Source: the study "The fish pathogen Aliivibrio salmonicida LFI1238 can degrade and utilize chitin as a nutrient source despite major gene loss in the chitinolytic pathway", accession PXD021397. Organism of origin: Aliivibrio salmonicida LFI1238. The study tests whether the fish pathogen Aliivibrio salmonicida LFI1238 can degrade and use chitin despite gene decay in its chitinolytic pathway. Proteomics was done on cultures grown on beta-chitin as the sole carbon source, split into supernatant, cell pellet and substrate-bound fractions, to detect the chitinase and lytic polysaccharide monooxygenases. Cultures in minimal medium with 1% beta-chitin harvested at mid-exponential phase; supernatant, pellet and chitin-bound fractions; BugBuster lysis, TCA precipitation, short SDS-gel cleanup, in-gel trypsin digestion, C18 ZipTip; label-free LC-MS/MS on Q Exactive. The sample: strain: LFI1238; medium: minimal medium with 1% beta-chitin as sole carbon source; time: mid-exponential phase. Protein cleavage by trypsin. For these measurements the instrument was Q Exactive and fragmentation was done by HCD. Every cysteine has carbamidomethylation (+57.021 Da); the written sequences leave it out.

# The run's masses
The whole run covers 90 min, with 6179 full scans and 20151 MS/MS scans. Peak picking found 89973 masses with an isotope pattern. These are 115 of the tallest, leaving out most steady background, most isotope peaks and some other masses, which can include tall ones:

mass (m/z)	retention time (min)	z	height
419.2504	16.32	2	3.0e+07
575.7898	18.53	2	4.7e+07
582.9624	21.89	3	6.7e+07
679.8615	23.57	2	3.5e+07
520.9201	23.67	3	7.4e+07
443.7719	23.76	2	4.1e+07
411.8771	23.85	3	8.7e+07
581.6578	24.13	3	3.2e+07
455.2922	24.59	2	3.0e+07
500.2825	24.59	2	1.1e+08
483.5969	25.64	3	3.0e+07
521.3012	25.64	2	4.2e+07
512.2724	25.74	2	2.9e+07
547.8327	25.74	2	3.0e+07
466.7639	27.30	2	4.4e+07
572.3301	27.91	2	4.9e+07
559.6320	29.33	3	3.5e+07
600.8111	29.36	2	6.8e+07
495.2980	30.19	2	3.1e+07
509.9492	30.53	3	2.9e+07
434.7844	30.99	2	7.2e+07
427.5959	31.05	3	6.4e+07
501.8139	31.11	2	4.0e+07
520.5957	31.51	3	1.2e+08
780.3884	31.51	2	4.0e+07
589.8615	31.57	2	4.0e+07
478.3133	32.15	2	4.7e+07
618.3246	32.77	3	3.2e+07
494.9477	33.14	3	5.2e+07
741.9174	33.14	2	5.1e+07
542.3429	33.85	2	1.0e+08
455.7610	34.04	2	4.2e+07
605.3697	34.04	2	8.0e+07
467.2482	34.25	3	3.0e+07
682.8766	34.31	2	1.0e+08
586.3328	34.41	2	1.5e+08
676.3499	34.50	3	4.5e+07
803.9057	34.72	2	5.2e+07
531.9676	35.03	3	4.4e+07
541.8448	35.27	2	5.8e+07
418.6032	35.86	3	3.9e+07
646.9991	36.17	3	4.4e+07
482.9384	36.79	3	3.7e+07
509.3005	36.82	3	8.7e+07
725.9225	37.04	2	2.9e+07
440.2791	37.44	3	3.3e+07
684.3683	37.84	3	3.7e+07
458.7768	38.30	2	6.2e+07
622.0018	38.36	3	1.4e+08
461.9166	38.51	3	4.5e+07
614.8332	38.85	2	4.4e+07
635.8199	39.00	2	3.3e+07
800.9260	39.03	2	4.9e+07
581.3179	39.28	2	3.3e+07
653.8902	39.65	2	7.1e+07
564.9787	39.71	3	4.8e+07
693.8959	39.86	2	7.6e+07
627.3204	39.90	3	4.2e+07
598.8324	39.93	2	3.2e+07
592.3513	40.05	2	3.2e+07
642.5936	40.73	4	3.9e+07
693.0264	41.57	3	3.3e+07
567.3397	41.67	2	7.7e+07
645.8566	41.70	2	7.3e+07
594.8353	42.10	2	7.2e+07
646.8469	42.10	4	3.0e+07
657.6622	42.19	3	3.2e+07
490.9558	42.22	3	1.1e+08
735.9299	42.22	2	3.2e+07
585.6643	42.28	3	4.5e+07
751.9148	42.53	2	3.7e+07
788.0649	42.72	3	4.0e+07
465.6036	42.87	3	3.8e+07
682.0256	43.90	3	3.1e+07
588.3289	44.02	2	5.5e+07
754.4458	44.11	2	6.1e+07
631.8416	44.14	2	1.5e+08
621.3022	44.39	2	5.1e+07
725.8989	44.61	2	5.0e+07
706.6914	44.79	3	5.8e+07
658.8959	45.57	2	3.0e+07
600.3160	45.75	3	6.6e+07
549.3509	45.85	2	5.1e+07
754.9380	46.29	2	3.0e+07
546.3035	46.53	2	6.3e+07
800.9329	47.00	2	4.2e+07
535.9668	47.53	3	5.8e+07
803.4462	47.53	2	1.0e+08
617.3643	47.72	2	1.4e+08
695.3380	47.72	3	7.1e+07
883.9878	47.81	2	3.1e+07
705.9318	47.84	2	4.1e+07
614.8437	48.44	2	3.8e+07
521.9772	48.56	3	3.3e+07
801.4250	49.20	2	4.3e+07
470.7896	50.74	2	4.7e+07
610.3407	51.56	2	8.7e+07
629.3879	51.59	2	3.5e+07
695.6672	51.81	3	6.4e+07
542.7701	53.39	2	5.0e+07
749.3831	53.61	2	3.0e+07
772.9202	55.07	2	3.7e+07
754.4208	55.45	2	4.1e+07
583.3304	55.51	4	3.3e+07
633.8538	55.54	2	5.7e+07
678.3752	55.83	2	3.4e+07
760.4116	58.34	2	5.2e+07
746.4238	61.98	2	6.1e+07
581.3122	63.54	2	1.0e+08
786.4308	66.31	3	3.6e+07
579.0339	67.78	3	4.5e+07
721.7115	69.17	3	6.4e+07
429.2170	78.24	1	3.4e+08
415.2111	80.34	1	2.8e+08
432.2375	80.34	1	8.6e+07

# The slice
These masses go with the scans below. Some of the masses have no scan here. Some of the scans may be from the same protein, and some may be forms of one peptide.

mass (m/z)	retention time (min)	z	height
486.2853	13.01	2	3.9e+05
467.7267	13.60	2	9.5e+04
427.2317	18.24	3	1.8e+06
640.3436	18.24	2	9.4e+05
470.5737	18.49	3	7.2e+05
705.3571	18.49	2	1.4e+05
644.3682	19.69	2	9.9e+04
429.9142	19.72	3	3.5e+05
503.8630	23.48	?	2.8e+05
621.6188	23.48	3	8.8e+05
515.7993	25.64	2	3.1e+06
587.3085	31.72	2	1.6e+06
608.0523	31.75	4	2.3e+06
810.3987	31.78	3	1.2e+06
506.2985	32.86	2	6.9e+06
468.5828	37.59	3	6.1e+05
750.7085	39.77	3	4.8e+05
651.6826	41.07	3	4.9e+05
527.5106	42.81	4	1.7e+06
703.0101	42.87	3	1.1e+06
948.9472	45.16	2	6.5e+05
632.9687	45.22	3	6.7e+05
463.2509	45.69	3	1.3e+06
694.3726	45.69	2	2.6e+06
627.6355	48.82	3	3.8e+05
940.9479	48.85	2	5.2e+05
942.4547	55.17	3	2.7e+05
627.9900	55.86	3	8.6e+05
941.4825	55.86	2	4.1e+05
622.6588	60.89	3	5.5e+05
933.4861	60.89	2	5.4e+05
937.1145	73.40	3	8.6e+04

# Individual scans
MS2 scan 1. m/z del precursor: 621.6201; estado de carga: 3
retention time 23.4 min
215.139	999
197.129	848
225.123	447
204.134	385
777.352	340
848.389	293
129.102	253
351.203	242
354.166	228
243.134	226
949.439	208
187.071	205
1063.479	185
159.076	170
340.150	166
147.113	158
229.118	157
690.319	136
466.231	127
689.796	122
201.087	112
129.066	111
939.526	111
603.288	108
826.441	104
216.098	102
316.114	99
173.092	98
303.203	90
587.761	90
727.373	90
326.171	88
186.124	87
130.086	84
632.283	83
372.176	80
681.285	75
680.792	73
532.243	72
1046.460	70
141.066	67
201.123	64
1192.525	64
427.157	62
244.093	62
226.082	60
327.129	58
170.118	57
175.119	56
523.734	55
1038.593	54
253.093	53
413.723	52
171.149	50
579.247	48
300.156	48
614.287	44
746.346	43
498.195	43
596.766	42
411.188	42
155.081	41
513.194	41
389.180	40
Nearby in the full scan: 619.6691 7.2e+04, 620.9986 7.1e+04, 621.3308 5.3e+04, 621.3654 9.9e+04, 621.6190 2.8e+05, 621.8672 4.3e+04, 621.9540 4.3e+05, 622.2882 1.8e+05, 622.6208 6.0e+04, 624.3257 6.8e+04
Annotation: 147.113 y1 +K, 204.134 y2 +G, 351.203 y3 +F, 466.231 y4 +D, 603.288 y5 +H, 690.319 y6 +S, 777.352 y7 +S, 389.180 y7²⁺, 848.389 y8 +A, 949.439 y9 +T, 1063.479 y10 +N, 532.243 y10²⁺, 1192.525 y11 +E, 596.766 y11²⁺, 632.283 y12²⁺ +A, 689.796 y13²⁺ +D, 746.346 y14²⁺ +I, 243.134 b2 +EL, 372.176 b3 +E, 129.102 y1-H2O, 130.086 y1-NH3, 186.124 y2-H2O, 1046.460 y10-NH3, 523.734 y10-NH3²⁺, 587.761 y11-H2O²⁺, 680.792 y13-H2O²⁺, 681.285 y13-NH3²⁺, 225.123 b2-H2O, 354.166 b3-H2O, 215.139 a2, 141.066 int. AS-H2O, 155.081 int. TA-H2O, 159.076 int. AS, 173.092 int. TA, 187.071 int. DA, 201.087 int. AE, 201.123 int. ID-CO, 216.098 int. NT, 226.082 int. EN-H2O, 229.118 int. ID, 244.093 int. EN, 253.093 int. HD, 300.156 int. IDA, 316.114 int. DAE, 427.157 int. SSHD
Peptide call: ELEIDAENTASSHDFGK
Assignment confidence: 99%
From: Glucose-1-phosphate adenylyltransferase (glgC, B6EQL6)
Apparently also in the isolation window: RNDEVIVLVGK (2+), giving 303.203 y3, 614.287 b5, 727.373 b6, 826.441 b7, 939.526 b8, 1038.593 b9

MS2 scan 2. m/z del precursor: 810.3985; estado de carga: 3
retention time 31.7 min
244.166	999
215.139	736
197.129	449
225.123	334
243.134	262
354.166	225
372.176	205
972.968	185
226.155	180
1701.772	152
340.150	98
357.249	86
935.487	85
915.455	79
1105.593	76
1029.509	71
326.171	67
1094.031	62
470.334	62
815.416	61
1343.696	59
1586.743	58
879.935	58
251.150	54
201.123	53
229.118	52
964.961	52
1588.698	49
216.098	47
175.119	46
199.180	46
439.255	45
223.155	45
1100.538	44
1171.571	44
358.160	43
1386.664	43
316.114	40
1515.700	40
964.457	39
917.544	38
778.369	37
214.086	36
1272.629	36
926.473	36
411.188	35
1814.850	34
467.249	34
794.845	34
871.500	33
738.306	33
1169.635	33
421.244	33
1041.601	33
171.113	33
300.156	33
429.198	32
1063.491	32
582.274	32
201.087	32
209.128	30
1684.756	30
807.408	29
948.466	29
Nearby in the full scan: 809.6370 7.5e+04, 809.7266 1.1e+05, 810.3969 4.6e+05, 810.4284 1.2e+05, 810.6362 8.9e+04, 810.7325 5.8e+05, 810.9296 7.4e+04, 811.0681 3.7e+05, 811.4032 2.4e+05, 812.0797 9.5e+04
Relative to scan 1, this peptide measures about 566.34 Da heavier. The peaks in common include that scan's b2 and b3. Shifted by that mass, divided by the ion's charge: scan 1's y3 to 917.544 (y8 here), y5 to 1169.635 (y10 here), y7 to 1343.696 (y12 here), y10²⁺ to 815.416 (y15²⁺ here), y11²⁺ to 879.935 (y16²⁺ here).
Annotation: 244.166 y2 +PK, 357.249 y3 +I, 470.334 y4 +I, 917.544 y8, 1169.635 y10 +HD, 1343.696 y12 +SS, 815.416 y15²⁺ +NTA, 879.935 y16²⁺ +E, 915.455 y17²⁺ +A, 972.968 y18²⁺ +D, 1029.509 y19²⁺ +I, 1094.031 y20²⁺ +E, 243.134 b2 +EL, 372.176 b3 +E, 226.155 y2-H2O, 964.457 y18-NH3²⁺, 225.123 b2-H2O, 354.166 b3-H2O, 467.249 b4-H2O, 582.274 b5-H2O, 215.139 a2, 201.087 int. AE, 201.123 int. ID-CO, 216.098 int. NT, 229.118 int. ID, 300.156 int. IDA, 316.114 int. DAE, 340.150 int. EID-H2O, 358.160 int. EID, 429.198 int. EIDA, 439.255 int. DIIP, 964.961 y18-NH3²⁺ 13C
Peptide call: ELEIDAENTASSHDFGKDIIPK
Assignment confidence: 99%
From: Glucose-1-phosphate adenylyltransferase (glgC, B6EQL6)

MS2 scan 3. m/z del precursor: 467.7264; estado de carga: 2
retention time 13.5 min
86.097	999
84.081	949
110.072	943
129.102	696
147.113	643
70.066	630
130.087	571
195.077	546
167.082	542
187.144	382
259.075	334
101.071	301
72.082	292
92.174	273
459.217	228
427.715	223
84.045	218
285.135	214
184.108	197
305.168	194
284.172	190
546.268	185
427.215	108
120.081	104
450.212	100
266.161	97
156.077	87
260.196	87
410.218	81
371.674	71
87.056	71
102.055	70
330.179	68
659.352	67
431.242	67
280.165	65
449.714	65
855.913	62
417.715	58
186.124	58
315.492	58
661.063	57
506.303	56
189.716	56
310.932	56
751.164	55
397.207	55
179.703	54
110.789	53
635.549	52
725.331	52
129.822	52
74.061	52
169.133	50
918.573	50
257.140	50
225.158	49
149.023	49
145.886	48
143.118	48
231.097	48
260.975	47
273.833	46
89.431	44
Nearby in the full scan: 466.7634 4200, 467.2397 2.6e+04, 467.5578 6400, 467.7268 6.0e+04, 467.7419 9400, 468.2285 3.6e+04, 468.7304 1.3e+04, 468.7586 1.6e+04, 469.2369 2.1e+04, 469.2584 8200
Annotation: 147.113 y1 +K, 284.172 y2 +H, 431.242 y3 +F, 546.268 y4 +D, 659.352 y5 +L, 330.179 y5²⁺, 129.102 y1-H2O, 130.087 y1-NH3, 266.161 y2-H2O, 259.075 b2-NH3, 101.071 a1, 459.217 p-NH3²⁺, 84.045 imm(Q-NH3), 84.081 imm(K-NH3), 86.097 imm(L/I), 110.072 imm(H), 120.081 imm(F)
Peptide call: QM[Oxidation]LDFHK
Assignment confidence: 99%
From: Glucose-1-phosphate adenylyltransferase (glgC, B6EQL6)

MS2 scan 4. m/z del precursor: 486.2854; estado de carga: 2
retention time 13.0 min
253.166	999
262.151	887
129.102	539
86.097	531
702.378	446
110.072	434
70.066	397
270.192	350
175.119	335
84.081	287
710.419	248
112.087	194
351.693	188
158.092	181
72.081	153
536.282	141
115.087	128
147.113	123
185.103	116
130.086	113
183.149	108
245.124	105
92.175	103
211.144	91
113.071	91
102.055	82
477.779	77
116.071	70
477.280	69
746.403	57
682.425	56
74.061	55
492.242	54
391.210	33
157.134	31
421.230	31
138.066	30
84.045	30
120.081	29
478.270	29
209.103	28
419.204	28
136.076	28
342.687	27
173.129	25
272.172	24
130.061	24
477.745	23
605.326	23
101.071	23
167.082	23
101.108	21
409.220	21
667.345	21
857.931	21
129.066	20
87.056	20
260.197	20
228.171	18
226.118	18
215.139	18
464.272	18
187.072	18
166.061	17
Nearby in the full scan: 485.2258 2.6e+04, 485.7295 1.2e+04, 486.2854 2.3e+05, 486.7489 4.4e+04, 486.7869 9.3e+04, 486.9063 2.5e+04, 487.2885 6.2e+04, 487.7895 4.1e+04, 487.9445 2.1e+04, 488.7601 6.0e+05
Annotation: 175.119 y1 +R, 262.151 y2 +S, 492.242 y4 +TE, 605.326 y5 +L, 702.378 y6 +P, 351.693 y6²⁺, 270.192 b2 +LR, 710.419 b6, 158.092 y1-NH3, 245.124 y2-NH3, 342.687 y6-H2O²⁺, 421.230 y7-NH3²⁺, 253.166 b2-NH3, 682.425 a6, 477.280 p-H2O²⁺, 183.149 int. PL-CO, 211.144 int. PL, 215.139 int. LT, 70.066 imm(P), 74.061 imm(T), 84.045 imm(E-H2O), 86.097 imm(L/I), 102.055 imm(E), 112.087 imm(R-NH3), 477.779 p-H2O²⁺ 13C
Peptide call: LRPLTESR
Assignment confidence: 99%
From: Glucose-1-phosphate adenylyltransferase (glgC, B6EQL6)

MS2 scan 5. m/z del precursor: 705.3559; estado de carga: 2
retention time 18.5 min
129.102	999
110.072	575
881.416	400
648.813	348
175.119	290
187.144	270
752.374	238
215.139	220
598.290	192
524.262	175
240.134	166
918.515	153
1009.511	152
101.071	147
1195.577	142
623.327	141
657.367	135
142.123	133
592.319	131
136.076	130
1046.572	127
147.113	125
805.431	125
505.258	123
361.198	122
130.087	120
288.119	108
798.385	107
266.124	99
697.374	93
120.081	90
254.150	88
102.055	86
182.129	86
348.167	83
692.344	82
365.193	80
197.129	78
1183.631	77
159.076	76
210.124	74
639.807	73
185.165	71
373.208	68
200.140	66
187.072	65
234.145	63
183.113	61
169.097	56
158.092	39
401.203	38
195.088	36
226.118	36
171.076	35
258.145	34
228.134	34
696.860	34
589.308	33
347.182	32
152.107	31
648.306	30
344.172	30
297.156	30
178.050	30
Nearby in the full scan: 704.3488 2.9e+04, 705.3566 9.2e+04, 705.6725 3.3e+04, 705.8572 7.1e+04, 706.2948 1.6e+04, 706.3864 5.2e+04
Annotation: 175.119 y1 +R, 361.198 y2 +W, 524.262 y3 +Y, 623.327 y4 +V, 752.374 y5 +E, 881.416 y6 +E, 1009.511 y7 +K, 505.258 y7²⁺, 1195.577 y9 +GE, 598.290 y9²⁺, 648.813 y10²⁺ +T, 215.139 b2 +IT, 401.203 b4 +GE, 158.092 y1-NH3, 344.172 y2-NH3, 639.807 y10-H2O²⁺, 197.129 b2-H2O, 254.150 b3-H2O, 187.144 a2, 373.208 a4, 159.076 int. TG, 187.072 int. GE, 240.134 int. EK-H2O, 258.145 int. EK, 288.119 int. TGE, 102.055 imm(E), 136.076 imm(Y)
Peptide call: ITGEKEEVYWR
Assignment confidence: 99%
From: Glucose-1-phosphate adenylyltransferase (glgC, B6EQL6)

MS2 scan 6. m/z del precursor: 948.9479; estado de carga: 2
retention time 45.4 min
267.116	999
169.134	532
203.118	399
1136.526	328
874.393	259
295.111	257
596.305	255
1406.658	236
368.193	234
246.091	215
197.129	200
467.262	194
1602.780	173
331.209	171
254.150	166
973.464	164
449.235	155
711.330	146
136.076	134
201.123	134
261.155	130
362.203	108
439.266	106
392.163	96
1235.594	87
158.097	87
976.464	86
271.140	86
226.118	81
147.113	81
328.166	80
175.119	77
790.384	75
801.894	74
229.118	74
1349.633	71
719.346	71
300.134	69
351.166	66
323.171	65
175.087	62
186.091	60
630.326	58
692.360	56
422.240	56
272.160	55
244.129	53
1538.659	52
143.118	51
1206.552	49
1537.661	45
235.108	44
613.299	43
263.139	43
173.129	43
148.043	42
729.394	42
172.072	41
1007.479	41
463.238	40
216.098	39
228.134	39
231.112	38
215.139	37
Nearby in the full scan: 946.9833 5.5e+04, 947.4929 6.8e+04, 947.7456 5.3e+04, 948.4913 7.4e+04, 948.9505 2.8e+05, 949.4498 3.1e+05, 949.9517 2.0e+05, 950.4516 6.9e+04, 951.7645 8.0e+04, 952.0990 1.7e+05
Annotation: 147.113 y1 +K, 261.155 y2 +N, 362.203 y3 +T, 449.235 y4 +S, 596.305 y5 +F, 711.330 y6 +D, 874.393 y7 +Y, 973.464 y8 +V, 1136.526 y9 +Y, 1235.594 y10 +V, 1349.633 y11 +N, 1406.658 y12 +G, 1602.780 y14 +PV, 801.894 y14²⁺, 295.111 b2 +M[Oxidation]F, 392.163 b3 +P, 244.129 y2-NH3, 231.112 b2-CH4SO, 328.166 b3-CH4SO, 267.116 a2, 169.134 int. PV-CO, 172.072 int. GN, 197.129 int. PV, 216.098 int. TN, 235.108 int. FS, 254.150 int. PVG, 263.139 int. VY, 271.140 int. VGN, 368.193 int. PVGN, 467.262 int. PVGNV, 630.326 int. PVGNVY, 136.076 imm(Y)
Peptide call: M[Oxidation]FPVGNVYVYDFSTNK
Assignment confidence: 99%
From: Glucose-1-phosphate adenylyltransferase (glgC, B6EQL6)

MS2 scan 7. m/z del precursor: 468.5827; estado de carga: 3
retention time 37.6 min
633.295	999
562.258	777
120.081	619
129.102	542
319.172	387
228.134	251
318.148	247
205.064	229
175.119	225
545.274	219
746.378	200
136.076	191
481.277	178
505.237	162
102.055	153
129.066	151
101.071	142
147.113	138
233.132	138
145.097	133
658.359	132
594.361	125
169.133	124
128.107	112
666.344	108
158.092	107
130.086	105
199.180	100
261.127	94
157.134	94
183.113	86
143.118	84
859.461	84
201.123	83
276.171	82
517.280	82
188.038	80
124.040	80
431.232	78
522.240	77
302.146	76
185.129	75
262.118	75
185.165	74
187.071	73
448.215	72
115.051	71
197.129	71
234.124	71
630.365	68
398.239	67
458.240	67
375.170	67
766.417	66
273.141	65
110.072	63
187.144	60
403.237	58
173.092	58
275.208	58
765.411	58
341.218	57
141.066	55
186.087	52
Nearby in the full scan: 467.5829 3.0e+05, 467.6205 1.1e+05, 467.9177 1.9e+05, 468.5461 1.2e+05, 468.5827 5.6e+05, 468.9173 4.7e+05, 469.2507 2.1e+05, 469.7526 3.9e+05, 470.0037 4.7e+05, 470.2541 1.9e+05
Annotation: 175.119 y1 +R, 319.172 y3 +GS, 448.215 y4 +E, 505.237 y5 +G, 562.258 y6 +G, 633.295 y7 +A, 746.378 y8 +L, 859.461 y9 +I, 129.066 b2 +AG, 228.134 b3 +V, 341.218 b4 +L, 398.239 b5 +G, 545.274 b6 +M[Oxidation], 658.359 b7 +I, 158.092 y1-NH3, 302.146 y3-NH3, 481.277 b6-CH4SO, 594.361 b7-CH4SO, 101.071 a2, 517.280 a6, 630.365 a7, 115.051 int. GG, 157.134 int. LA-CO, 185.129 int. LA, 186.087 int. AGG, 187.071 int. GE, 205.064 int. GM[Oxidation], 233.132 int. M[Oxidation]I-CO, 261.127 int. M[Oxidation]I, 318.148 int. LGM[Oxidation], 431.232 int. LGM[Oxidation]I, 102.055 imm(E)
Peptide call: AGVLGM[Oxidation]ILAGGEGSR
Assignment confidence: 99%
From: Glucose-1-phosphate adenylyltransferase (glgC, B6EQL6)

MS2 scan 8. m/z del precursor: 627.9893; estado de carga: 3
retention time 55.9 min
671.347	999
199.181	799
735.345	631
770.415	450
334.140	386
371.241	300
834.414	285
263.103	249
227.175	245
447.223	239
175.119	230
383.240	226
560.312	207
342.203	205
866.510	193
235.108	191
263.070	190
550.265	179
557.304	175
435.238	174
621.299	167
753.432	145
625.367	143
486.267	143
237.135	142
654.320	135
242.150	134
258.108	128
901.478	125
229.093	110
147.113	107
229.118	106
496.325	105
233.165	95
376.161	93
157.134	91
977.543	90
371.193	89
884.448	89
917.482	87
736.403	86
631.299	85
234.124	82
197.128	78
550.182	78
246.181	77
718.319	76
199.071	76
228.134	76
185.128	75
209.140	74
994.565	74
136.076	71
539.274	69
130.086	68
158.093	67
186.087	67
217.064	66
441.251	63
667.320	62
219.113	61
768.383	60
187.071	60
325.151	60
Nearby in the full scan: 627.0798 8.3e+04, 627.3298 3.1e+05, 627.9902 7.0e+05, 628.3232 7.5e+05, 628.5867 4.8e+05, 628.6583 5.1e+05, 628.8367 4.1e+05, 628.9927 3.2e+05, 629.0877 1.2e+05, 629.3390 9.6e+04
Annotation: 175.119 y1 +R, 435.238 y3 +LM[Oxidation], 550.265 y4 +D, 621.299 y5 +A, 735.345 y6 +N, 834.414 y7 +V, 227.175 b2 +LI, 342.203 b3 +D, 560.312 b5 +FA, 901.478 b8 +LNN, 158.093 y1-NH3, 371.241 y3-CH4SO, 486.267 y4-CH4SO, 557.304 y5-CH4SO, 671.347 y6-CH4SO, 718.319 y6-NH3, 917.482 y8-CH4SO, 770.415 b7-NH3, 884.448 b8-NH3, 199.181 a2, 334.140 int. DFA, 376.161 int. NNF, 447.223 int. IDFA
Peptide call: LIDFALNNFVNADLM[Oxidation]R
Assignment confidence: 99%
From: Glucose-1-phosphate adenylyltransferase (glgC, B6EQL6)

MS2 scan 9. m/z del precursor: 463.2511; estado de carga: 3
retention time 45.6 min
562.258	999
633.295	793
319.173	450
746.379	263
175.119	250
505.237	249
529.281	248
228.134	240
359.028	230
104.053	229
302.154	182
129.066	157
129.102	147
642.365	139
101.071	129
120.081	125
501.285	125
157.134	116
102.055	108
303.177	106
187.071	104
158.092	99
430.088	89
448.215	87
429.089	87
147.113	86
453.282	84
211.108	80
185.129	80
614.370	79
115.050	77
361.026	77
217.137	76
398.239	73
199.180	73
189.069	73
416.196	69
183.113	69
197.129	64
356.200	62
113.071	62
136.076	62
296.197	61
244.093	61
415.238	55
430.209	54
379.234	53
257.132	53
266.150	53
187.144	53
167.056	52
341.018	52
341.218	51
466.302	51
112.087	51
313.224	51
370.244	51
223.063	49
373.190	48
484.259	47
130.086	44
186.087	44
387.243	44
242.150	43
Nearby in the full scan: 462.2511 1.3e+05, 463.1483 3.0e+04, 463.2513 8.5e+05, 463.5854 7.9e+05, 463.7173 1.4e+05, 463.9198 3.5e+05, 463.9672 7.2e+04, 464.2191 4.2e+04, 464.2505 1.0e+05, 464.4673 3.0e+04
Relative to scan 7, the neutral mass is about 15.99 Da lighter. The peaks in common include that scan's b5, y1, y3, y4, y5, y6, y7 and y8. Shifted by that mass: scan 7's b6 to 529.281, b7 to 642.365.
Annotation: 175.119 y1 +R, 319.173 y3 +GS, 448.215 y4 +E, 505.237 y5 +G, 562.258 y6 +G, 633.295 y7 +A, 746.379 y8 +L, 129.066 b2 +AG, 228.134 b3 +V, 341.218 b4 +L, 398.239 b5 +G, 529.281 b6 +M, 642.365 b7 +I, 158.092 y1-NH3, 430.209 y4-H2O, 101.071 a2, 313.224 a4, 370.244 a5, 501.285 a6, 614.370 a7, 115.050 int. GG, 157.134 int. LA-CO, 185.129 int. LA, 186.087 int. AGG, 187.071 int. GE, 189.069 int. GM, 242.150 int. LAG, 244.093 int. GGE, 302.154 int. LGM, 415.238 int. LGMI, 102.055 imm(E), 104.053 imm(M), 112.087 imm(R-NH3)
Peptide call: AGVLGMILAGGEGSR
Assignment confidence: 99%
From: Glucose-1-phosphate adenylyltransferase (glgC, B6EQL6)

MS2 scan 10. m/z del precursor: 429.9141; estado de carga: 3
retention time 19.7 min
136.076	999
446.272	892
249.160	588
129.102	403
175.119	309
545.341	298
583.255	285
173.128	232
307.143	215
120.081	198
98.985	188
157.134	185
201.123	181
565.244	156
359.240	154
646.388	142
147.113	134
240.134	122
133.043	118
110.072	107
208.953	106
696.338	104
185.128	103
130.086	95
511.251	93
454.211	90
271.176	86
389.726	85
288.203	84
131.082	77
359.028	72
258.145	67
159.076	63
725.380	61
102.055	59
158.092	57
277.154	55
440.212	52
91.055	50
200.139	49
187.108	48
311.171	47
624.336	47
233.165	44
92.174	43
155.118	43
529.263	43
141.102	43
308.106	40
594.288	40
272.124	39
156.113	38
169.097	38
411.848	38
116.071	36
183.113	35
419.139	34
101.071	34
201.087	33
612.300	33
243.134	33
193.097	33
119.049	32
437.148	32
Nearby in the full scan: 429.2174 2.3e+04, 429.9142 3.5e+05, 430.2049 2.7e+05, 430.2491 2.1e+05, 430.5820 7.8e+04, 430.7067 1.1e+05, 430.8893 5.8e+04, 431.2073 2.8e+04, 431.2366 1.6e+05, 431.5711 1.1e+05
Annotation: 175.119 y1 +R, 288.203 y2 +L, 359.240 y3 +A, 446.272 y4 +S, 545.341 y5 +V, 646.388 y6 +T, 258.145 b2 +EK, 529.263 b5 +EAA, 158.092 y1-NH3, 271.176 y2-NH3, 240.134 b2-H2O, 440.212 b4-H2O, 511.251 b5-H2O, 624.336 b6-H2O, 725.380 b7-H2O, 102.055 a1, 272.124 int. EAA
Peptide call: EKEAALTVSALR
Assignment confidence: 99%
From: Glucose-1-phosphate adenylyltransferase (glgC, B6EQL6)

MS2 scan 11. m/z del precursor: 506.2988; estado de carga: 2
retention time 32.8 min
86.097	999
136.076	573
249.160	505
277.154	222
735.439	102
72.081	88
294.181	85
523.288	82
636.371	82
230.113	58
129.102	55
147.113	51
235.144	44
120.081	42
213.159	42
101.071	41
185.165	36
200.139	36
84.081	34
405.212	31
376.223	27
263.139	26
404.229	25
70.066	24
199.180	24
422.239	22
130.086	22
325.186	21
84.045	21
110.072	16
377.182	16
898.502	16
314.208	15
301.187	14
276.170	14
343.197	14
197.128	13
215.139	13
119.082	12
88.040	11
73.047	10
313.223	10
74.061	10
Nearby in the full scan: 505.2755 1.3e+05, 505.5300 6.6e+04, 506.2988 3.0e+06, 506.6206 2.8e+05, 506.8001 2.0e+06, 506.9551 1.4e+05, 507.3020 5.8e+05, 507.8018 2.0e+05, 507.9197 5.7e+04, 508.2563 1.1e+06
Annotation: 147.113 y1 +K, 294.181 y2 +F, 422.239 y3 +Q, 523.288 y4 +T, 636.371 y5 +L, 735.439 y6 +V, 898.502 y7 +Y, 277.154 b2 +IY, 376.223 b3 +V, 129.102 y1-H2O, 130.086 y1-NH3, 276.170 y2-H2O, 404.229 y3-H2O, 405.212 y3-NH3, 249.160 a2, 185.165 int. VL-CO, 197.128 int. LT-H2O, 213.159 int. VL, 215.139 int. LT, 230.113 int. TQ, 235.144 int. YV-CO, 263.139 int. YV, 314.208 int. VLT, 325.186 int. LTQ-H2O, 343.197 int. LTQ, 377.182 int. TQF, 72.081 imm(V), 74.061 imm(T), 84.045 imm(Q-NH3), 84.081 imm(K-NH3), 86.097 imm(L/I), 101.071 imm(Q), 120.081 imm(F), 136.076 imm(Y)
Peptide call: IYVLTQFK
Assignment confidence: 99%
From: Glucose-1-phosphate adenylyltransferase (glgC, B6EQL6)

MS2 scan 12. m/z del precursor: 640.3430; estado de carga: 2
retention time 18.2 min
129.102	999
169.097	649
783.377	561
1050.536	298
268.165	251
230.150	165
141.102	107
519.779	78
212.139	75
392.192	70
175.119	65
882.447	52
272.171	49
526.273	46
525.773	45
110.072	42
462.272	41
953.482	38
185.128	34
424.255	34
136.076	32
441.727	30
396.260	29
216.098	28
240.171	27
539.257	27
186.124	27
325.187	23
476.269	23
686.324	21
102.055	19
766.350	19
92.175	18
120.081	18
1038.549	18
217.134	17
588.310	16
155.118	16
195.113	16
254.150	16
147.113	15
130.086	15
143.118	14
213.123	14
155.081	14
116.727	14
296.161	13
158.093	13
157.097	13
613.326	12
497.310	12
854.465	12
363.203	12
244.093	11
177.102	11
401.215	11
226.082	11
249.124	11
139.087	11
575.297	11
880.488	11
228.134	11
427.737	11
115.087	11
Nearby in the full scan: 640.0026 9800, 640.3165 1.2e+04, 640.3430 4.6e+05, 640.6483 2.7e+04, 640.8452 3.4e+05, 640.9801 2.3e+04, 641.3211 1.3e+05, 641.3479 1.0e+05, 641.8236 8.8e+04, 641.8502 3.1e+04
Annotation: 175.119 y1 +R, 539.257 y5, 686.324 y6 +F, 783.377 y7 +P, 392.192 y7²⁺, 882.447 y8 +V, 441.727 y8²⁺, 953.482 y9 +A, 1050.536 y10 +P, 525.773 y10²⁺, 230.150 b2 +TK, 497.310 b5 +PAV, 158.093 y1-NH3, 766.350 y7-NH3, 212.139 b2-H2O, 213.123 b2-NH3, 268.165 int. PAV, 396.260 int. KPAV, 401.215 int. VPFG, 120.081 imm(F), 136.076 imm(Y), 526.273 y10²⁺ 13C
Peptide call: TKPAVPFGGSYR
Assignment confidence: 99%
From: Glucose-1-phosphate adenylyltransferase (glgC, B6EQL6)

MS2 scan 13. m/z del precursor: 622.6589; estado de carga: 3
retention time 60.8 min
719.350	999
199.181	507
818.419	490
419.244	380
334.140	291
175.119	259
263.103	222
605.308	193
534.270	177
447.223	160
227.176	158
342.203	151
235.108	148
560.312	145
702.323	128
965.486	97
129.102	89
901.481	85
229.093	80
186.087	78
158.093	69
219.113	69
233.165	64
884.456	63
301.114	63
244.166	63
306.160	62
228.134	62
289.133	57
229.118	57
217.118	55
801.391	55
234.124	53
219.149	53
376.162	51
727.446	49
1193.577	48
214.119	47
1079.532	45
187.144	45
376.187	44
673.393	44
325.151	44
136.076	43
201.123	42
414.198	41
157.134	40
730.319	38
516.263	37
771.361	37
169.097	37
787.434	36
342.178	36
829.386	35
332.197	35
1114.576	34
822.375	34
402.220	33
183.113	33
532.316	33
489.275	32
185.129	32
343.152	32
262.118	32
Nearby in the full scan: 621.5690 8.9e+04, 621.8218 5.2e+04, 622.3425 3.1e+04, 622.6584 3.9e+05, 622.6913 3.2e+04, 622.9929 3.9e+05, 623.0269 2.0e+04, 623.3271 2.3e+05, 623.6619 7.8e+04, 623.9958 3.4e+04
Against scan 8, this peptide measures about 15.99 Da lighter. Shared peaks include scan 8's b2, b3, b5, b8 and y1. Shifted by that mass: that scan's y3 to 419.244, y4 to 534.270, y5 to 605.308, y6 to 719.350, y7 to 818.419.
Annotation: 175.119 y1 +R, 306.160 y2 +M, 419.244 y3 +L, 534.270 y4 +D, 605.308 y5 +A, 719.350 y6 +N, 818.419 y7 +V, 965.486 y8 +F, 1079.532 y9 +N, 1193.577 y10 +N, 227.176 b2 +LI, 342.203 b3 +D, 489.275 b4 +F, 560.312 b5 +A, 673.393 b6 +L, 787.434 b7 +N, 901.481 b8 +N, 158.093 y1-NH3, 289.133 y2-NH3, 402.220 y3-NH3, 516.263 y4-H2O, 702.323 y6-NH3, 801.391 y7-NH3, 884.456 b8-NH3, 199.181 a2, 532.316 a5, 157.134 int. AL-CO, 185.129 int. AL, 186.087 int. NA, 201.123 int. ID-CO, 214.119 int. VN, 219.113 int. FA, 228.134 int. LN, 229.093 int. NN, 229.118 int. ID, 234.124 int. NF-CO, 235.108 int. DF-CO, 262.118 int. NF, 263.103 int. DF, 301.114 int. NAD, 332.197 int. FAL, 334.140 int. DFA, 342.178 int. LNN, 376.162 int. NNF, 376.187 int. IDF, 414.198 int. NADL, 447.223 int. IDFA
Peptide call: LIDFALNNFVNADLMR
Assignment confidence: 99%
From: Glucose-1-phosphate adenylyltransferase (glgC, B6EQL6)

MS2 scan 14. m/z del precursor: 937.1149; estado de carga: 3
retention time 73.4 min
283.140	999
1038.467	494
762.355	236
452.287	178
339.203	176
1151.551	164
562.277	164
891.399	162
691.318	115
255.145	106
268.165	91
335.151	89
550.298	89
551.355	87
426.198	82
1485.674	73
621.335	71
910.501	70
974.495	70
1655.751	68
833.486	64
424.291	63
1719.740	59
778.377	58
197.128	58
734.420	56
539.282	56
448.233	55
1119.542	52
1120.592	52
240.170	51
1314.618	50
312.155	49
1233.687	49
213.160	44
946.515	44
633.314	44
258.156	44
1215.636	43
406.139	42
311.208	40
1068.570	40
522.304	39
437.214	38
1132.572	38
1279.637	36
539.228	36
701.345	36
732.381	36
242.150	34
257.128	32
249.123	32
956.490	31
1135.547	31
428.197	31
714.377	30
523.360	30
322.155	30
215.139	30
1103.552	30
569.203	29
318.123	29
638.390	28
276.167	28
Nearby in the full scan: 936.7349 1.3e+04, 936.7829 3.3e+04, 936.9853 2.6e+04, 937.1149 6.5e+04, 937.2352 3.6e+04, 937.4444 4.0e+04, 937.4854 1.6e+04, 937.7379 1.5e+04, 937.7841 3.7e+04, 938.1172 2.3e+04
Annotation: 335.151 y2 +CR, 448.233 y3 +L, 562.277 y4 +N, 691.318 y5 +E, 762.355 y6 +A, 891.399 y7 +E, 1038.467 y8 +F, 1151.551 y9 +I, 1314.618 y10 +Y, 1485.674 y12 +GN, 428.197 b4, 318.123 y2-NH3, 539.228 b5-NH3, 242.150 int. GIA, 268.165 int. IPG, 283.140 int. PGQ, 339.203 int. PGIA, 437.214 int. PGQPG, 452.287 int. PGIAL, 550.298 int. PGQPGI, 551.355 int. PGIALV
Peptide call: CIPGQPGIALVSMGNYIFEAENLCR
Assignment confidence: 90%
From: Glucose-1-phosphate adenylyltransferase (glgC, B6EQL6)

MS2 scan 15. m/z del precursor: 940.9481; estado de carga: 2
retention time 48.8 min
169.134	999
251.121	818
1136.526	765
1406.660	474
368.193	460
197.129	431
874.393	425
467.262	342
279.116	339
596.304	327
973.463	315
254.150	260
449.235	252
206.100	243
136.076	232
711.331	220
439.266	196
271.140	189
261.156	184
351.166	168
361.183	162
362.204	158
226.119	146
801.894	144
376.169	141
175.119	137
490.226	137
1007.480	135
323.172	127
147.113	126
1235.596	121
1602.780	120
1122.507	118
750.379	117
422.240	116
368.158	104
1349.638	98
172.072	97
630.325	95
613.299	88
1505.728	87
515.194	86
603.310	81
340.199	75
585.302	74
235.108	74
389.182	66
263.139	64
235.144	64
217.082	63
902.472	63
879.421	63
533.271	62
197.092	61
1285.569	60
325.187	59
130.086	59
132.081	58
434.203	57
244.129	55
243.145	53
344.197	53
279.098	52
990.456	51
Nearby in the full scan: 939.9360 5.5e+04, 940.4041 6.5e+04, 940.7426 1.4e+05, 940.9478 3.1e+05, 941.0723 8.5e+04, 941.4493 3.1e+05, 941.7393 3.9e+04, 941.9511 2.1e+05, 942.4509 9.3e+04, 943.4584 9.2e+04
Compared with scan 6, the neutral mass is about 16.00 Da lighter. Recurring here: that scan's y7, y8, y9, y10, y11, y12, y14 and y14²⁺. Shifted by that mass: scan 6's b2 to 279.116, b3 to 376.169.
Annotation: 147.113 y1 +K, 261.156 y2 +N, 362.204 y3 +T, 449.235 y4 +S, 596.304 y5 +F, 711.331 y6 +D, 874.393 y7 +Y, 973.463 y8 +V, 1136.526 y9 +Y, 1235.596 y10 +V, 1349.638 y11 +N, 1406.660 y12 +G, 1505.728 y13 +V, 1602.780 y14 +P, 801.894 y14²⁺, 279.116 b2 +MF, 376.169 b3 +P, 130.086 y1-NH3, 243.145 y2-H2O, 244.129 y2-NH3, 344.197 y3-H2O, 251.121 a2, 169.134 int. PV-CO, 172.072 int. GN, 197.129 int. PV, 235.108 int. FS, 235.144 int. VY-CO, 254.150 int. PVG, 263.139 int. VY, 271.140 int. VGN, 279.098 int. YD, 368.193 int. PVGN, 434.203 int. GNVY, 467.262 int. PVGNV, 630.325 int. PVGNVY, 136.076 imm(Y)
Peptide call: MFPVGNVYVYDFSTNK
Assignment confidence: 99%
From: Glucose-1-phosphate adenylyltransferase (glgC, B6EQL6)

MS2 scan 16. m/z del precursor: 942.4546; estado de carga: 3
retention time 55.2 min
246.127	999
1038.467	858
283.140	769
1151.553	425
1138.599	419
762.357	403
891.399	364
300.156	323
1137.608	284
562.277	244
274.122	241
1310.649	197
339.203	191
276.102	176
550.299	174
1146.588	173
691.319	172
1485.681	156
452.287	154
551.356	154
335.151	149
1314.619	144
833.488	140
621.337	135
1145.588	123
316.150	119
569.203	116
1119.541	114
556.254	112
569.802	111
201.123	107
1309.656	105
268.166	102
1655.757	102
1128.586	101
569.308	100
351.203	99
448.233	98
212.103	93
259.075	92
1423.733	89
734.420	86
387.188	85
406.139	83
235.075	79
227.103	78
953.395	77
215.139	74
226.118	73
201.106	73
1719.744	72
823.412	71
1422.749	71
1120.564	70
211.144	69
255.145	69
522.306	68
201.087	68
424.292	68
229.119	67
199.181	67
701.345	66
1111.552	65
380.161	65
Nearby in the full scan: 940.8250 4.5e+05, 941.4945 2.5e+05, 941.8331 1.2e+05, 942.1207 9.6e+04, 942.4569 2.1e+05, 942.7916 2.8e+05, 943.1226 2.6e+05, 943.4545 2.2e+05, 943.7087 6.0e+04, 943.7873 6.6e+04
Compared with scan 14, this peptide measures about 16.02 Da heavier. Recurring here: that scan's y4, y5, y6, y7, y8, y9, y10 and y12.
Annotation: 335.151 y2 +CR, 448.233 y3 +L, 562.277 y4 +N, 691.319 y5 +E, 762.357 y6 +A, 891.399 y7 +E, 1038.467 y8 +F, 1151.553 y9 +I, 1314.619 y10 +Y, 1485.681 y12 +GN, 1719.744 y14 +SM[Oxidation], 274.122 b2 +CI, 556.254 b5 +PGQ, 823.412 b8 +PGI, 1655.757 y14-CH4SO, 246.127 a2, 201.087 int. EA, 211.144 int. IP, 226.118 int. QP, 235.075 int. SM[Oxidation], 268.166 int. IPG, 283.140 int. PGQ, 339.203 int. PGIA, 406.139 int. SM[Oxidation]GN, 452.287 int. PGIAL, 550.299 int. PGQPGI, 551.356 int. PGIALV
Peptide call: CIPGQPGIALVSM[Oxidation]GNYIFEAENLCR
Assignment confidence: 99%
From: Glucose-1-phosphate adenylyltransferase (glgC, B6EQL6)

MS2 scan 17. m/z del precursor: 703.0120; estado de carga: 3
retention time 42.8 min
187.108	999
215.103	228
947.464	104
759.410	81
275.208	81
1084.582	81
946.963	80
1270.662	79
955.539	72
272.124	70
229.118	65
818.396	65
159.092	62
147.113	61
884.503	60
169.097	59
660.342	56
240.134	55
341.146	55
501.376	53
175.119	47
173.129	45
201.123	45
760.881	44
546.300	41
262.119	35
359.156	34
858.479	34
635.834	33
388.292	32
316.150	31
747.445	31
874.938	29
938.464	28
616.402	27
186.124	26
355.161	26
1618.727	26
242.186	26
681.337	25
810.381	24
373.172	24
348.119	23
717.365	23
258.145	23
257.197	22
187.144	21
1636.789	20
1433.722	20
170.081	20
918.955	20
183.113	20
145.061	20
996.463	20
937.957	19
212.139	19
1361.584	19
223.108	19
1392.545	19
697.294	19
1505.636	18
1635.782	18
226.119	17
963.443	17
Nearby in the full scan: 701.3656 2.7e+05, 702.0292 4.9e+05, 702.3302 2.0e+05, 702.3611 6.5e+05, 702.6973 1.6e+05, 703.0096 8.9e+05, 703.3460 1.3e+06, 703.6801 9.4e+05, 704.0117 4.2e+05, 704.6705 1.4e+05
Annotation: 147.113 y1 +K, 275.208 y2 +K, 388.292 y3 +L, 501.376 y4 +L, 616.402 y5 +D, 747.445 y6 +M, 884.503 y7 +H, 955.539 y8 +A, 1084.582 y9 +E, 1270.662 y10 +W, 635.834 y10²⁺, 1433.722 y11 +Y, 717.365 y11²⁺, 760.881 y12²⁺ +S, 1635.782 y13 +D, 818.396 y13²⁺, 874.938 y14²⁺ +I, 946.963 y16²⁺ +GS, 215.103 b2 +DV, 272.124 b3 +G, 359.156 b4 +S, 257.197 y2-H2O, 937.957 y16-H2O²⁺, 341.146 b4-H2O, 187.108 a2, 145.061 int. GS, 173.129 int. SI-CO, 183.113 int. SI-H2O, 201.123 int. SI, 229.118 int. ID, 240.134 int. GSI-H2O, 242.186 int. LK, 258.145 int. GSI, 316.150 int. SID, 373.172 int. GSID, 159.092 imm(W), 938.464 y16-H2O²⁺ 13C, 947.464 y16²⁺ 13C, 1636.789 y13 13C
Peptide call: DVGSIDSYWEAHMDLLKK
Assignment confidence: 99%
From: Glucose-1-phosphate adenylyltransferase (glgC, B6EQL6)

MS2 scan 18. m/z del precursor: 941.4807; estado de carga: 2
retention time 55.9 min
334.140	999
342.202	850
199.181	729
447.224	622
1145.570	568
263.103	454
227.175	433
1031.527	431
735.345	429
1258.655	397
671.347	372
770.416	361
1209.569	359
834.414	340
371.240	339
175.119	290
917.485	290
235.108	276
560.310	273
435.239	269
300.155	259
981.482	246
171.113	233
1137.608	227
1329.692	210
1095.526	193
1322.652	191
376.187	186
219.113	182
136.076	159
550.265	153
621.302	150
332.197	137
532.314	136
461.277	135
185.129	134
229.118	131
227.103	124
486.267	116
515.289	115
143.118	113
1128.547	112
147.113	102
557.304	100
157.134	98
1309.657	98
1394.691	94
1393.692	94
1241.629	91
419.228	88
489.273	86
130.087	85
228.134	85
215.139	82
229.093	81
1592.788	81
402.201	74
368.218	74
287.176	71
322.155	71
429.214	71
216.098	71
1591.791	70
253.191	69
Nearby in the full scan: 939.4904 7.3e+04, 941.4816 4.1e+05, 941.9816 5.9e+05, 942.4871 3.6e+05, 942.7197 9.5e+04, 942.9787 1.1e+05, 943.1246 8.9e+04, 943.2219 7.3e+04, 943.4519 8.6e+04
Same neutral mass as scan 8, in a different charge state and at about the same time. The peaks in common include scan 8's b3, b5, y1, y3, y4, y5, y6 and y7.
Annotation: 175.119 y1 +R, 322.155 y2 +M[Oxidation], 435.239 y3 +L, 550.265 y4 +D, 621.302 y5 +A, 735.345 y6 +N, 834.414 y7 +V, 981.482 y8 +F, 1095.526 y9 +N, 1209.569 y10 +N, 1322.652 y11 +L, 1393.692 y12 +A, 227.175 b2 +LI, 342.202 b3 +D, 489.273 b4 +F, 560.310 b5 +A, 371.240 y3-CH4SO, 486.267 y4-CH4SO, 557.304 y5-CH4SO, 671.347 y6-CH4SO, 917.485 y8-CH4SO, 1145.570 y10-CH4SO, 1258.655 y11-CH4SO, 1329.692 y12-CH4SO, 1591.791 y14-CH4SO, 770.416 b7-NH3, 1031.527 b9-NH3, 199.181 a2, 461.277 a4, 532.314 a5, 157.134 int. AL-CO, 185.129 int. AL, 219.113 int. FA, 228.134 int. LN, 229.093 int. NN, 229.118 int. ID, 235.108 int. DF-CO, 263.103 int. DF, 300.155 int. ADL, 332.197 int. FAL, 334.140 int. DFA, 376.187 int. IDF, 447.224 int. IDFA, 1394.691 y12 13C, 1592.788 y14-CH4SO 13C
Peptide call: LIDFALNNFVNADLM[Oxidation]R
Assignment confidence: 99%
From: Glucose-1-phosphate adenylyltransferase (glgC, B6EQL6)

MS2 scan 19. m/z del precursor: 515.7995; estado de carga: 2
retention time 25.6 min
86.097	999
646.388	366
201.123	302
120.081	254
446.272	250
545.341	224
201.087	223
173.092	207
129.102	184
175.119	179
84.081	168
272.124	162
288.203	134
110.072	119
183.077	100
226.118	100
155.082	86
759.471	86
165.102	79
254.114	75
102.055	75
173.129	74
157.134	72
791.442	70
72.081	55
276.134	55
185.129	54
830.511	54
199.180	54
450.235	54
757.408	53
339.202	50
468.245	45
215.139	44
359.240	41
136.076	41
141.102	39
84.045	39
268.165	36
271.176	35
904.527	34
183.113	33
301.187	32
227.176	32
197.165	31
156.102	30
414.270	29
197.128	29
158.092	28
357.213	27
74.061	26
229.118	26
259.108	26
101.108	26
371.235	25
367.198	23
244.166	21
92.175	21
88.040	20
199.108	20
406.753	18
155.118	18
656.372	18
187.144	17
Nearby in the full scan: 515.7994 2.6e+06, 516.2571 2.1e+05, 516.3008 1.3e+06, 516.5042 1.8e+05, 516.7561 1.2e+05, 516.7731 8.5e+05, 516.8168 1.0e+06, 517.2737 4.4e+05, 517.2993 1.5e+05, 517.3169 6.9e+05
Relative to scan 10, this peptide measures about 257.14 Da lighter. Recurring here: that scan's y1, y2, y3, y4, y5 and y6. Moved by the same mass: that scan's b5 to 272.124 (b3 here).
Annotation: 175.119 y1 +R, 288.203 y2 +L, 359.240 y3 +A, 446.272 y4 +S, 545.341 y5 +V, 646.388 y6 +T, 759.471 y7 +L, 830.511 y8 +A, 201.087 b2 +EA, 272.124 b3 +A, 158.092 y1-NH3, 271.176 y2-NH3, 371.235 y7-H2O²⁺, 406.753 y8-H2O²⁺, 183.077 b2-H2O, 254.114 b3-H2O, 367.198 b4-H2O, 468.245 b5-H2O, 102.055 a1, 173.092 a2, 157.134 int. AL-CO, 173.129 int. TV-CO, 183.113 int. TV-H2O, 185.129 int. AL, 187.144 int. LT-CO, 197.128 int. LT-H2O, 201.123 int. TV, 215.139 int. LT, 357.213 int. AALT, 72.081 imm(V), 74.061 imm(T), 84.045 imm(E-H2O), 86.097 imm(L/I)
Peptide call: EAALTVSALR
Assignment confidence: 99%
From: Glucose-1-phosphate adenylyltransferase (glgC, B6EQL6)

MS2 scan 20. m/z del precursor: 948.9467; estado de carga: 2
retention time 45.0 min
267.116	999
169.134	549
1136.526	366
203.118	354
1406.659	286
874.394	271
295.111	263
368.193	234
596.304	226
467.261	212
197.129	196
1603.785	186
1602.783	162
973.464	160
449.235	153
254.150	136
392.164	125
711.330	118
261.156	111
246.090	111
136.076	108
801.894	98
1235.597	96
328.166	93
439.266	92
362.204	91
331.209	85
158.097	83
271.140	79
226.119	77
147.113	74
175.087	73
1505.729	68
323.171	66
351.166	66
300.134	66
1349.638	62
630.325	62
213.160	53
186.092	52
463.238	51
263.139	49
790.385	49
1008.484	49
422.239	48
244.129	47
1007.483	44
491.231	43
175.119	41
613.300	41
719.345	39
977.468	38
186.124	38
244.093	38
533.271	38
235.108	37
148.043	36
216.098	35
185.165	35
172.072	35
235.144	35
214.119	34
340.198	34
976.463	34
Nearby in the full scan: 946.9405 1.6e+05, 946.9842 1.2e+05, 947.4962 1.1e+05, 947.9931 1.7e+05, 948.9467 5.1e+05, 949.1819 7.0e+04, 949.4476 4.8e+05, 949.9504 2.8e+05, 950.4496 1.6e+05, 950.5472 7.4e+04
Same precursor as scan 6 and at about the same time. The peaks in common include that scan's y7, y8, y9, y10, y11, y12, y14 and y14²⁺.
Annotation: 147.113 y1 +K, 261.156 y2 +N, 362.204 y3 +T, 449.235 y4 +S, 596.304 y5 +F, 711.330 y6 +D, 874.394 y7 +Y, 973.464 y8 +V, 1136.526 y9 +Y, 1235.597 y10 +V, 1349.638 y11 +N, 1406.659 y12 +G, 1505.729 y13 +V, 1602.783 y14 +P, 801.894 y14²⁺, 295.111 b2 +M[Oxidation]F, 392.164 b3 +P, 491.231 b4 +V, 244.129 y2-NH3, 328.166 b3-CH4SO, 267.116 a2, 463.238 a4, 169.134 int. PV-CO, 172.072 int. GN, 186.124 int. NV-CO, 197.129 int. PV, 214.119 int. NV, 216.098 int. TN, 235.108 int. FS, 235.144 int. VY-CO, 254.150 int. PVG, 263.139 int. VY, 271.140 int. VGN, 368.193 int. PVGN, 467.261 int. PVGNV, 630.325 int. PVGNVY, 136.076 imm(Y), 1603.785 y14 13C
Peptide call: M[Oxidation]FPVGNVYVYDFSTNK
Assignment confidence: 99%
From: Glucose-1-phosphate adenylyltransferase (glgC, B6EQL6)

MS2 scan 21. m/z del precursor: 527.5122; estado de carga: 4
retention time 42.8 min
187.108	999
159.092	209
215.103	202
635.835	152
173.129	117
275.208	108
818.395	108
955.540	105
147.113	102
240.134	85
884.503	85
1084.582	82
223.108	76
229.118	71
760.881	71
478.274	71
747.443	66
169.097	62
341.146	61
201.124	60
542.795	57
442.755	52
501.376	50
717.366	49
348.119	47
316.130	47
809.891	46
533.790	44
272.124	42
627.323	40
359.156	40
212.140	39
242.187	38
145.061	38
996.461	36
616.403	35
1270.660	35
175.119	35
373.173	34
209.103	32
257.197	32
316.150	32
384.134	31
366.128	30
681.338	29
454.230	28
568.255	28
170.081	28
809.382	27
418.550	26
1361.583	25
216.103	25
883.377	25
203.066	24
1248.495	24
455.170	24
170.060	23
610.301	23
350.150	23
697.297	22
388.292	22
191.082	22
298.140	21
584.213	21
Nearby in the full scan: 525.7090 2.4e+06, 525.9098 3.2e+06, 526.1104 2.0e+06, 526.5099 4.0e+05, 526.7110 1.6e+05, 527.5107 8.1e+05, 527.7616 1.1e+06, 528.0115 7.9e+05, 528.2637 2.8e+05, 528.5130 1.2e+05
Same neutral mass as scan 17, in a different charge state and at about the same time. Recurring here: that scan's y7, y8, y9, y10, y10²⁺, y11²⁺, y12²⁺ and y13²⁺.
Annotation: 147.113 y1 +K, 275.208 y2 +K, 388.292 y3 +L, 501.376 y4 +L, 616.403 y5 +D, 747.443 y6 +M, 884.503 y7 +H, 442.755 y7²⁺, 955.540 y8 +A, 478.274 y8²⁺, 1084.582 y9 +E, 542.795 y9²⁺, 1270.660 y10 +W, 635.835 y10²⁺, 717.366 y11²⁺ +Y, 760.881 y12²⁺ +S, 818.395 y13²⁺ +D, 215.103 b2 +DV, 272.124 b3 +G, 359.156 b4 +S, 257.197 y2-H2O, 533.790 y9-H2O²⁺, 627.323 y10-NH3²⁺, 341.146 b4-H2O, 454.230 b5-H2O, 187.108 a2, 145.061 int. GS, 173.129 int. SI-CO, 201.124 int. SI, 203.066 int. DS, 209.103 int. AH, 229.118 int. ID, 242.187 int. LK, 298.140 int. SID-H2O, 316.130 int. WE, 316.150 int. SID, 348.119 int. DSY-H2O, 350.150 int. YW, 366.128 int. DSY, 373.173 int. GSID, 384.134 int. HMD, 455.170 int. AHMD, 159.092 imm(W)
Peptide call: DVGSIDSYWEAHMDLLKK
Assignment confidence: 99%
From: Glucose-1-phosphate adenylyltransferase (glgC, B6EQL6)

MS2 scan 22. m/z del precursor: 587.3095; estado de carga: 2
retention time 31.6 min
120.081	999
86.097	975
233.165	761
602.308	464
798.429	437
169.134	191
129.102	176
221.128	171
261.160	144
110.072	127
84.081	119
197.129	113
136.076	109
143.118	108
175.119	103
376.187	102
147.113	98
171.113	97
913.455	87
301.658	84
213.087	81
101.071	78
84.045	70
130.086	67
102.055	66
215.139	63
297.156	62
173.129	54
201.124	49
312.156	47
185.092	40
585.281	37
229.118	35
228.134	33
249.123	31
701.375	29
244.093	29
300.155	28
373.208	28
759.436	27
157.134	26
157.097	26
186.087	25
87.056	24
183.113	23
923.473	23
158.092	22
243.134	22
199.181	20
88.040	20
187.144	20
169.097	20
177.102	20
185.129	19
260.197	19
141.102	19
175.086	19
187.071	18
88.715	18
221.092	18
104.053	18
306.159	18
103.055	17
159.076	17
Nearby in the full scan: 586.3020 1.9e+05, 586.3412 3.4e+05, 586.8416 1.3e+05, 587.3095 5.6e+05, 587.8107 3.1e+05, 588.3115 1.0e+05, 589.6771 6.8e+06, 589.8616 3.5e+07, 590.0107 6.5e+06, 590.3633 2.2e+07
Annotation: 175.119 y1 +R, 306.159 y2 +M, 602.308 y5 +PAQ, 301.658 y5²⁺, 701.375 y6 +V, 798.429 y7 +P, 913.455 y8 +D, 261.160 b2 +FI, 376.187 b3 +D, 158.092 y1-NH3, 585.281 y5-NH3, 233.165 a2, 141.102 int. PA-CO, 169.097 int. PA, 169.134 int. PV-CO, 185.092 int. DP-CO, 197.129 int. PV, 201.124 int. ID-CO, 213.087 int. DP, 229.118 int. ID, 297.156 int. PAQ, 312.156 int. DPV, 84.045 imm(Q-NH3), 86.097 imm(L/I), 88.040 imm(D), 101.071 imm(Q), 104.053 imm(M), 120.081 imm(F)
Peptide call: FIDPVPAQMR
Assignment confidence: 99%
From: Glucose-1-phosphate adenylyltransferase (glgC, B6EQL6)

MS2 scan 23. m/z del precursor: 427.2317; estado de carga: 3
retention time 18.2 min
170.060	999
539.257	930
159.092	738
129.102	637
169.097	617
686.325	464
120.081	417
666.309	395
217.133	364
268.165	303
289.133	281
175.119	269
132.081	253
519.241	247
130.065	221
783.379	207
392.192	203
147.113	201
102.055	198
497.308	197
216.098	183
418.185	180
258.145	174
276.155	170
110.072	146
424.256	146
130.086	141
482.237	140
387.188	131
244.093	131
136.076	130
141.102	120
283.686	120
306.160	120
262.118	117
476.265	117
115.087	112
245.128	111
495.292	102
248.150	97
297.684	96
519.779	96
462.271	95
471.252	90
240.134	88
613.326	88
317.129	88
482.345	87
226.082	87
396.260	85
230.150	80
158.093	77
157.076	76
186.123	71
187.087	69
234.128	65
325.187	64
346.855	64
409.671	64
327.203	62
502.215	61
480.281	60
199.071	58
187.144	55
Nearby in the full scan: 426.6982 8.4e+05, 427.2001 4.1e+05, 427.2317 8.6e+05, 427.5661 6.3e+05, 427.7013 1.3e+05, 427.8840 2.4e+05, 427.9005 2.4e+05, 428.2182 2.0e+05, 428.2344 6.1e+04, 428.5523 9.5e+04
The same neutral mass as scan 12, at another charge and at about the same time. Recurring here: that scan's b2, b5, y1, y5, y6, y7 and y7²⁺.
Annotation: 175.119 y1 +R, 482.237 y4 +GSY, 539.257 y5 +G, 686.325 y6 +F, 783.379 y7 +P, 392.192 y7²⁺, 230.150 b2 +TK, 327.203 b3 +P, 497.308 b5 +AV, 297.684 b6²⁺ +P, 158.093 y1-NH3, 480.281 b5-NH3, 262.118 int. FGG, 268.165 int. PAV, 396.260 int. KPAV, 120.081 imm(F), 136.076 imm(Y)
Peptide call: TKPAVPFGGSYR
Assignment confidence: 99%
From: Glucose-1-phosphate adenylyltransferase (glgC, B6EQL6)

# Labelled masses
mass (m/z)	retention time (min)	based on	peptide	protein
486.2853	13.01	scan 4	LRPLTESR	glgC
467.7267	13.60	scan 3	QM[Oxidation]LDFHK	glgC
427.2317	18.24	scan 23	TKPAVPFGGSYR	glgC
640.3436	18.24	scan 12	TKPAVPFGGSYR	glgC
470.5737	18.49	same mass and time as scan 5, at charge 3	ITGEKEEVYWR	glgC
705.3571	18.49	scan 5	ITGEKEEVYWR	glgC
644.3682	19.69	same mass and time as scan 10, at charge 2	EKEAALTVSALR	glgC
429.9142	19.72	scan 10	EKEAALTVSALR	glgC
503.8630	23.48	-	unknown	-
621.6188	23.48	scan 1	ELEIDAENTASSHDFGK	glgC
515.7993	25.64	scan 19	EAALTVSALR	glgC
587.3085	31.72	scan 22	FIDPVPAQMR	glgC
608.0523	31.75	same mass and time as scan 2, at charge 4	ELEIDAENTASSHDFGKDIIPK	glgC
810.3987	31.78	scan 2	ELEIDAENTASSHDFGKDIIPK	glgC
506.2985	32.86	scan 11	IYVLTQFK	glgC
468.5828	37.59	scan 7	AGVLGM[Oxidation]ILAGGEGSR	glgC
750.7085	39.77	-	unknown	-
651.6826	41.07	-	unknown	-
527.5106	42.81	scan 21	DVGSIDSYWEAHMDLLKK	glgC
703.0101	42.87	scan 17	DVGSIDSYWEAHMDLLKK	glgC
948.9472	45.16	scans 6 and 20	M[Oxidation]FPVGNVYVYDFSTNK	glgC
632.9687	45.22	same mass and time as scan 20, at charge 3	M[Oxidation]FPVGNVYVYDFSTNK	glgC
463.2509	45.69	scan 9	AGVLGMILAGGEGSR	glgC
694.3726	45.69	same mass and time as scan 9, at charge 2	AGVLGMILAGGEGSR	glgC
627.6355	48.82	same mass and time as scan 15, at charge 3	MFPVGNVYVYDFSTNK	glgC
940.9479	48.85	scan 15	MFPVGNVYVYDFSTNK	glgC
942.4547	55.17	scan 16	CIPGQPGIALVSM[Oxidation]GNYIFEAENLCR	glgC
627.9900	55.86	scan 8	LIDFALNNFVNADLM[Oxidation]R	glgC
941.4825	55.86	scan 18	LIDFALNNFVNADLM[Oxidation]R	glgC
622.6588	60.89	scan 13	LIDFALNNFVNADLMR	glgC
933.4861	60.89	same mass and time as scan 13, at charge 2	LIDFALNNFVNADLMR	glgC
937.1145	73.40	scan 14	CIPGQPGIALVSMGNYIFEAENLCR	glgC

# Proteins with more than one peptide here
- Scans 1, 2, 3, 4, 5, 6, 7, 8, 9, 10, 11, 12, 13, 14, 15, 16, 17, 18, 19, 20, 21, 22 and 23: 15 peptides of Glucose-1-phosphate adenylyltransferase (glgC, B6EQL6). These scans cover residues 15-73, 94-103, 146-164 and 196-287 of its 418 residues.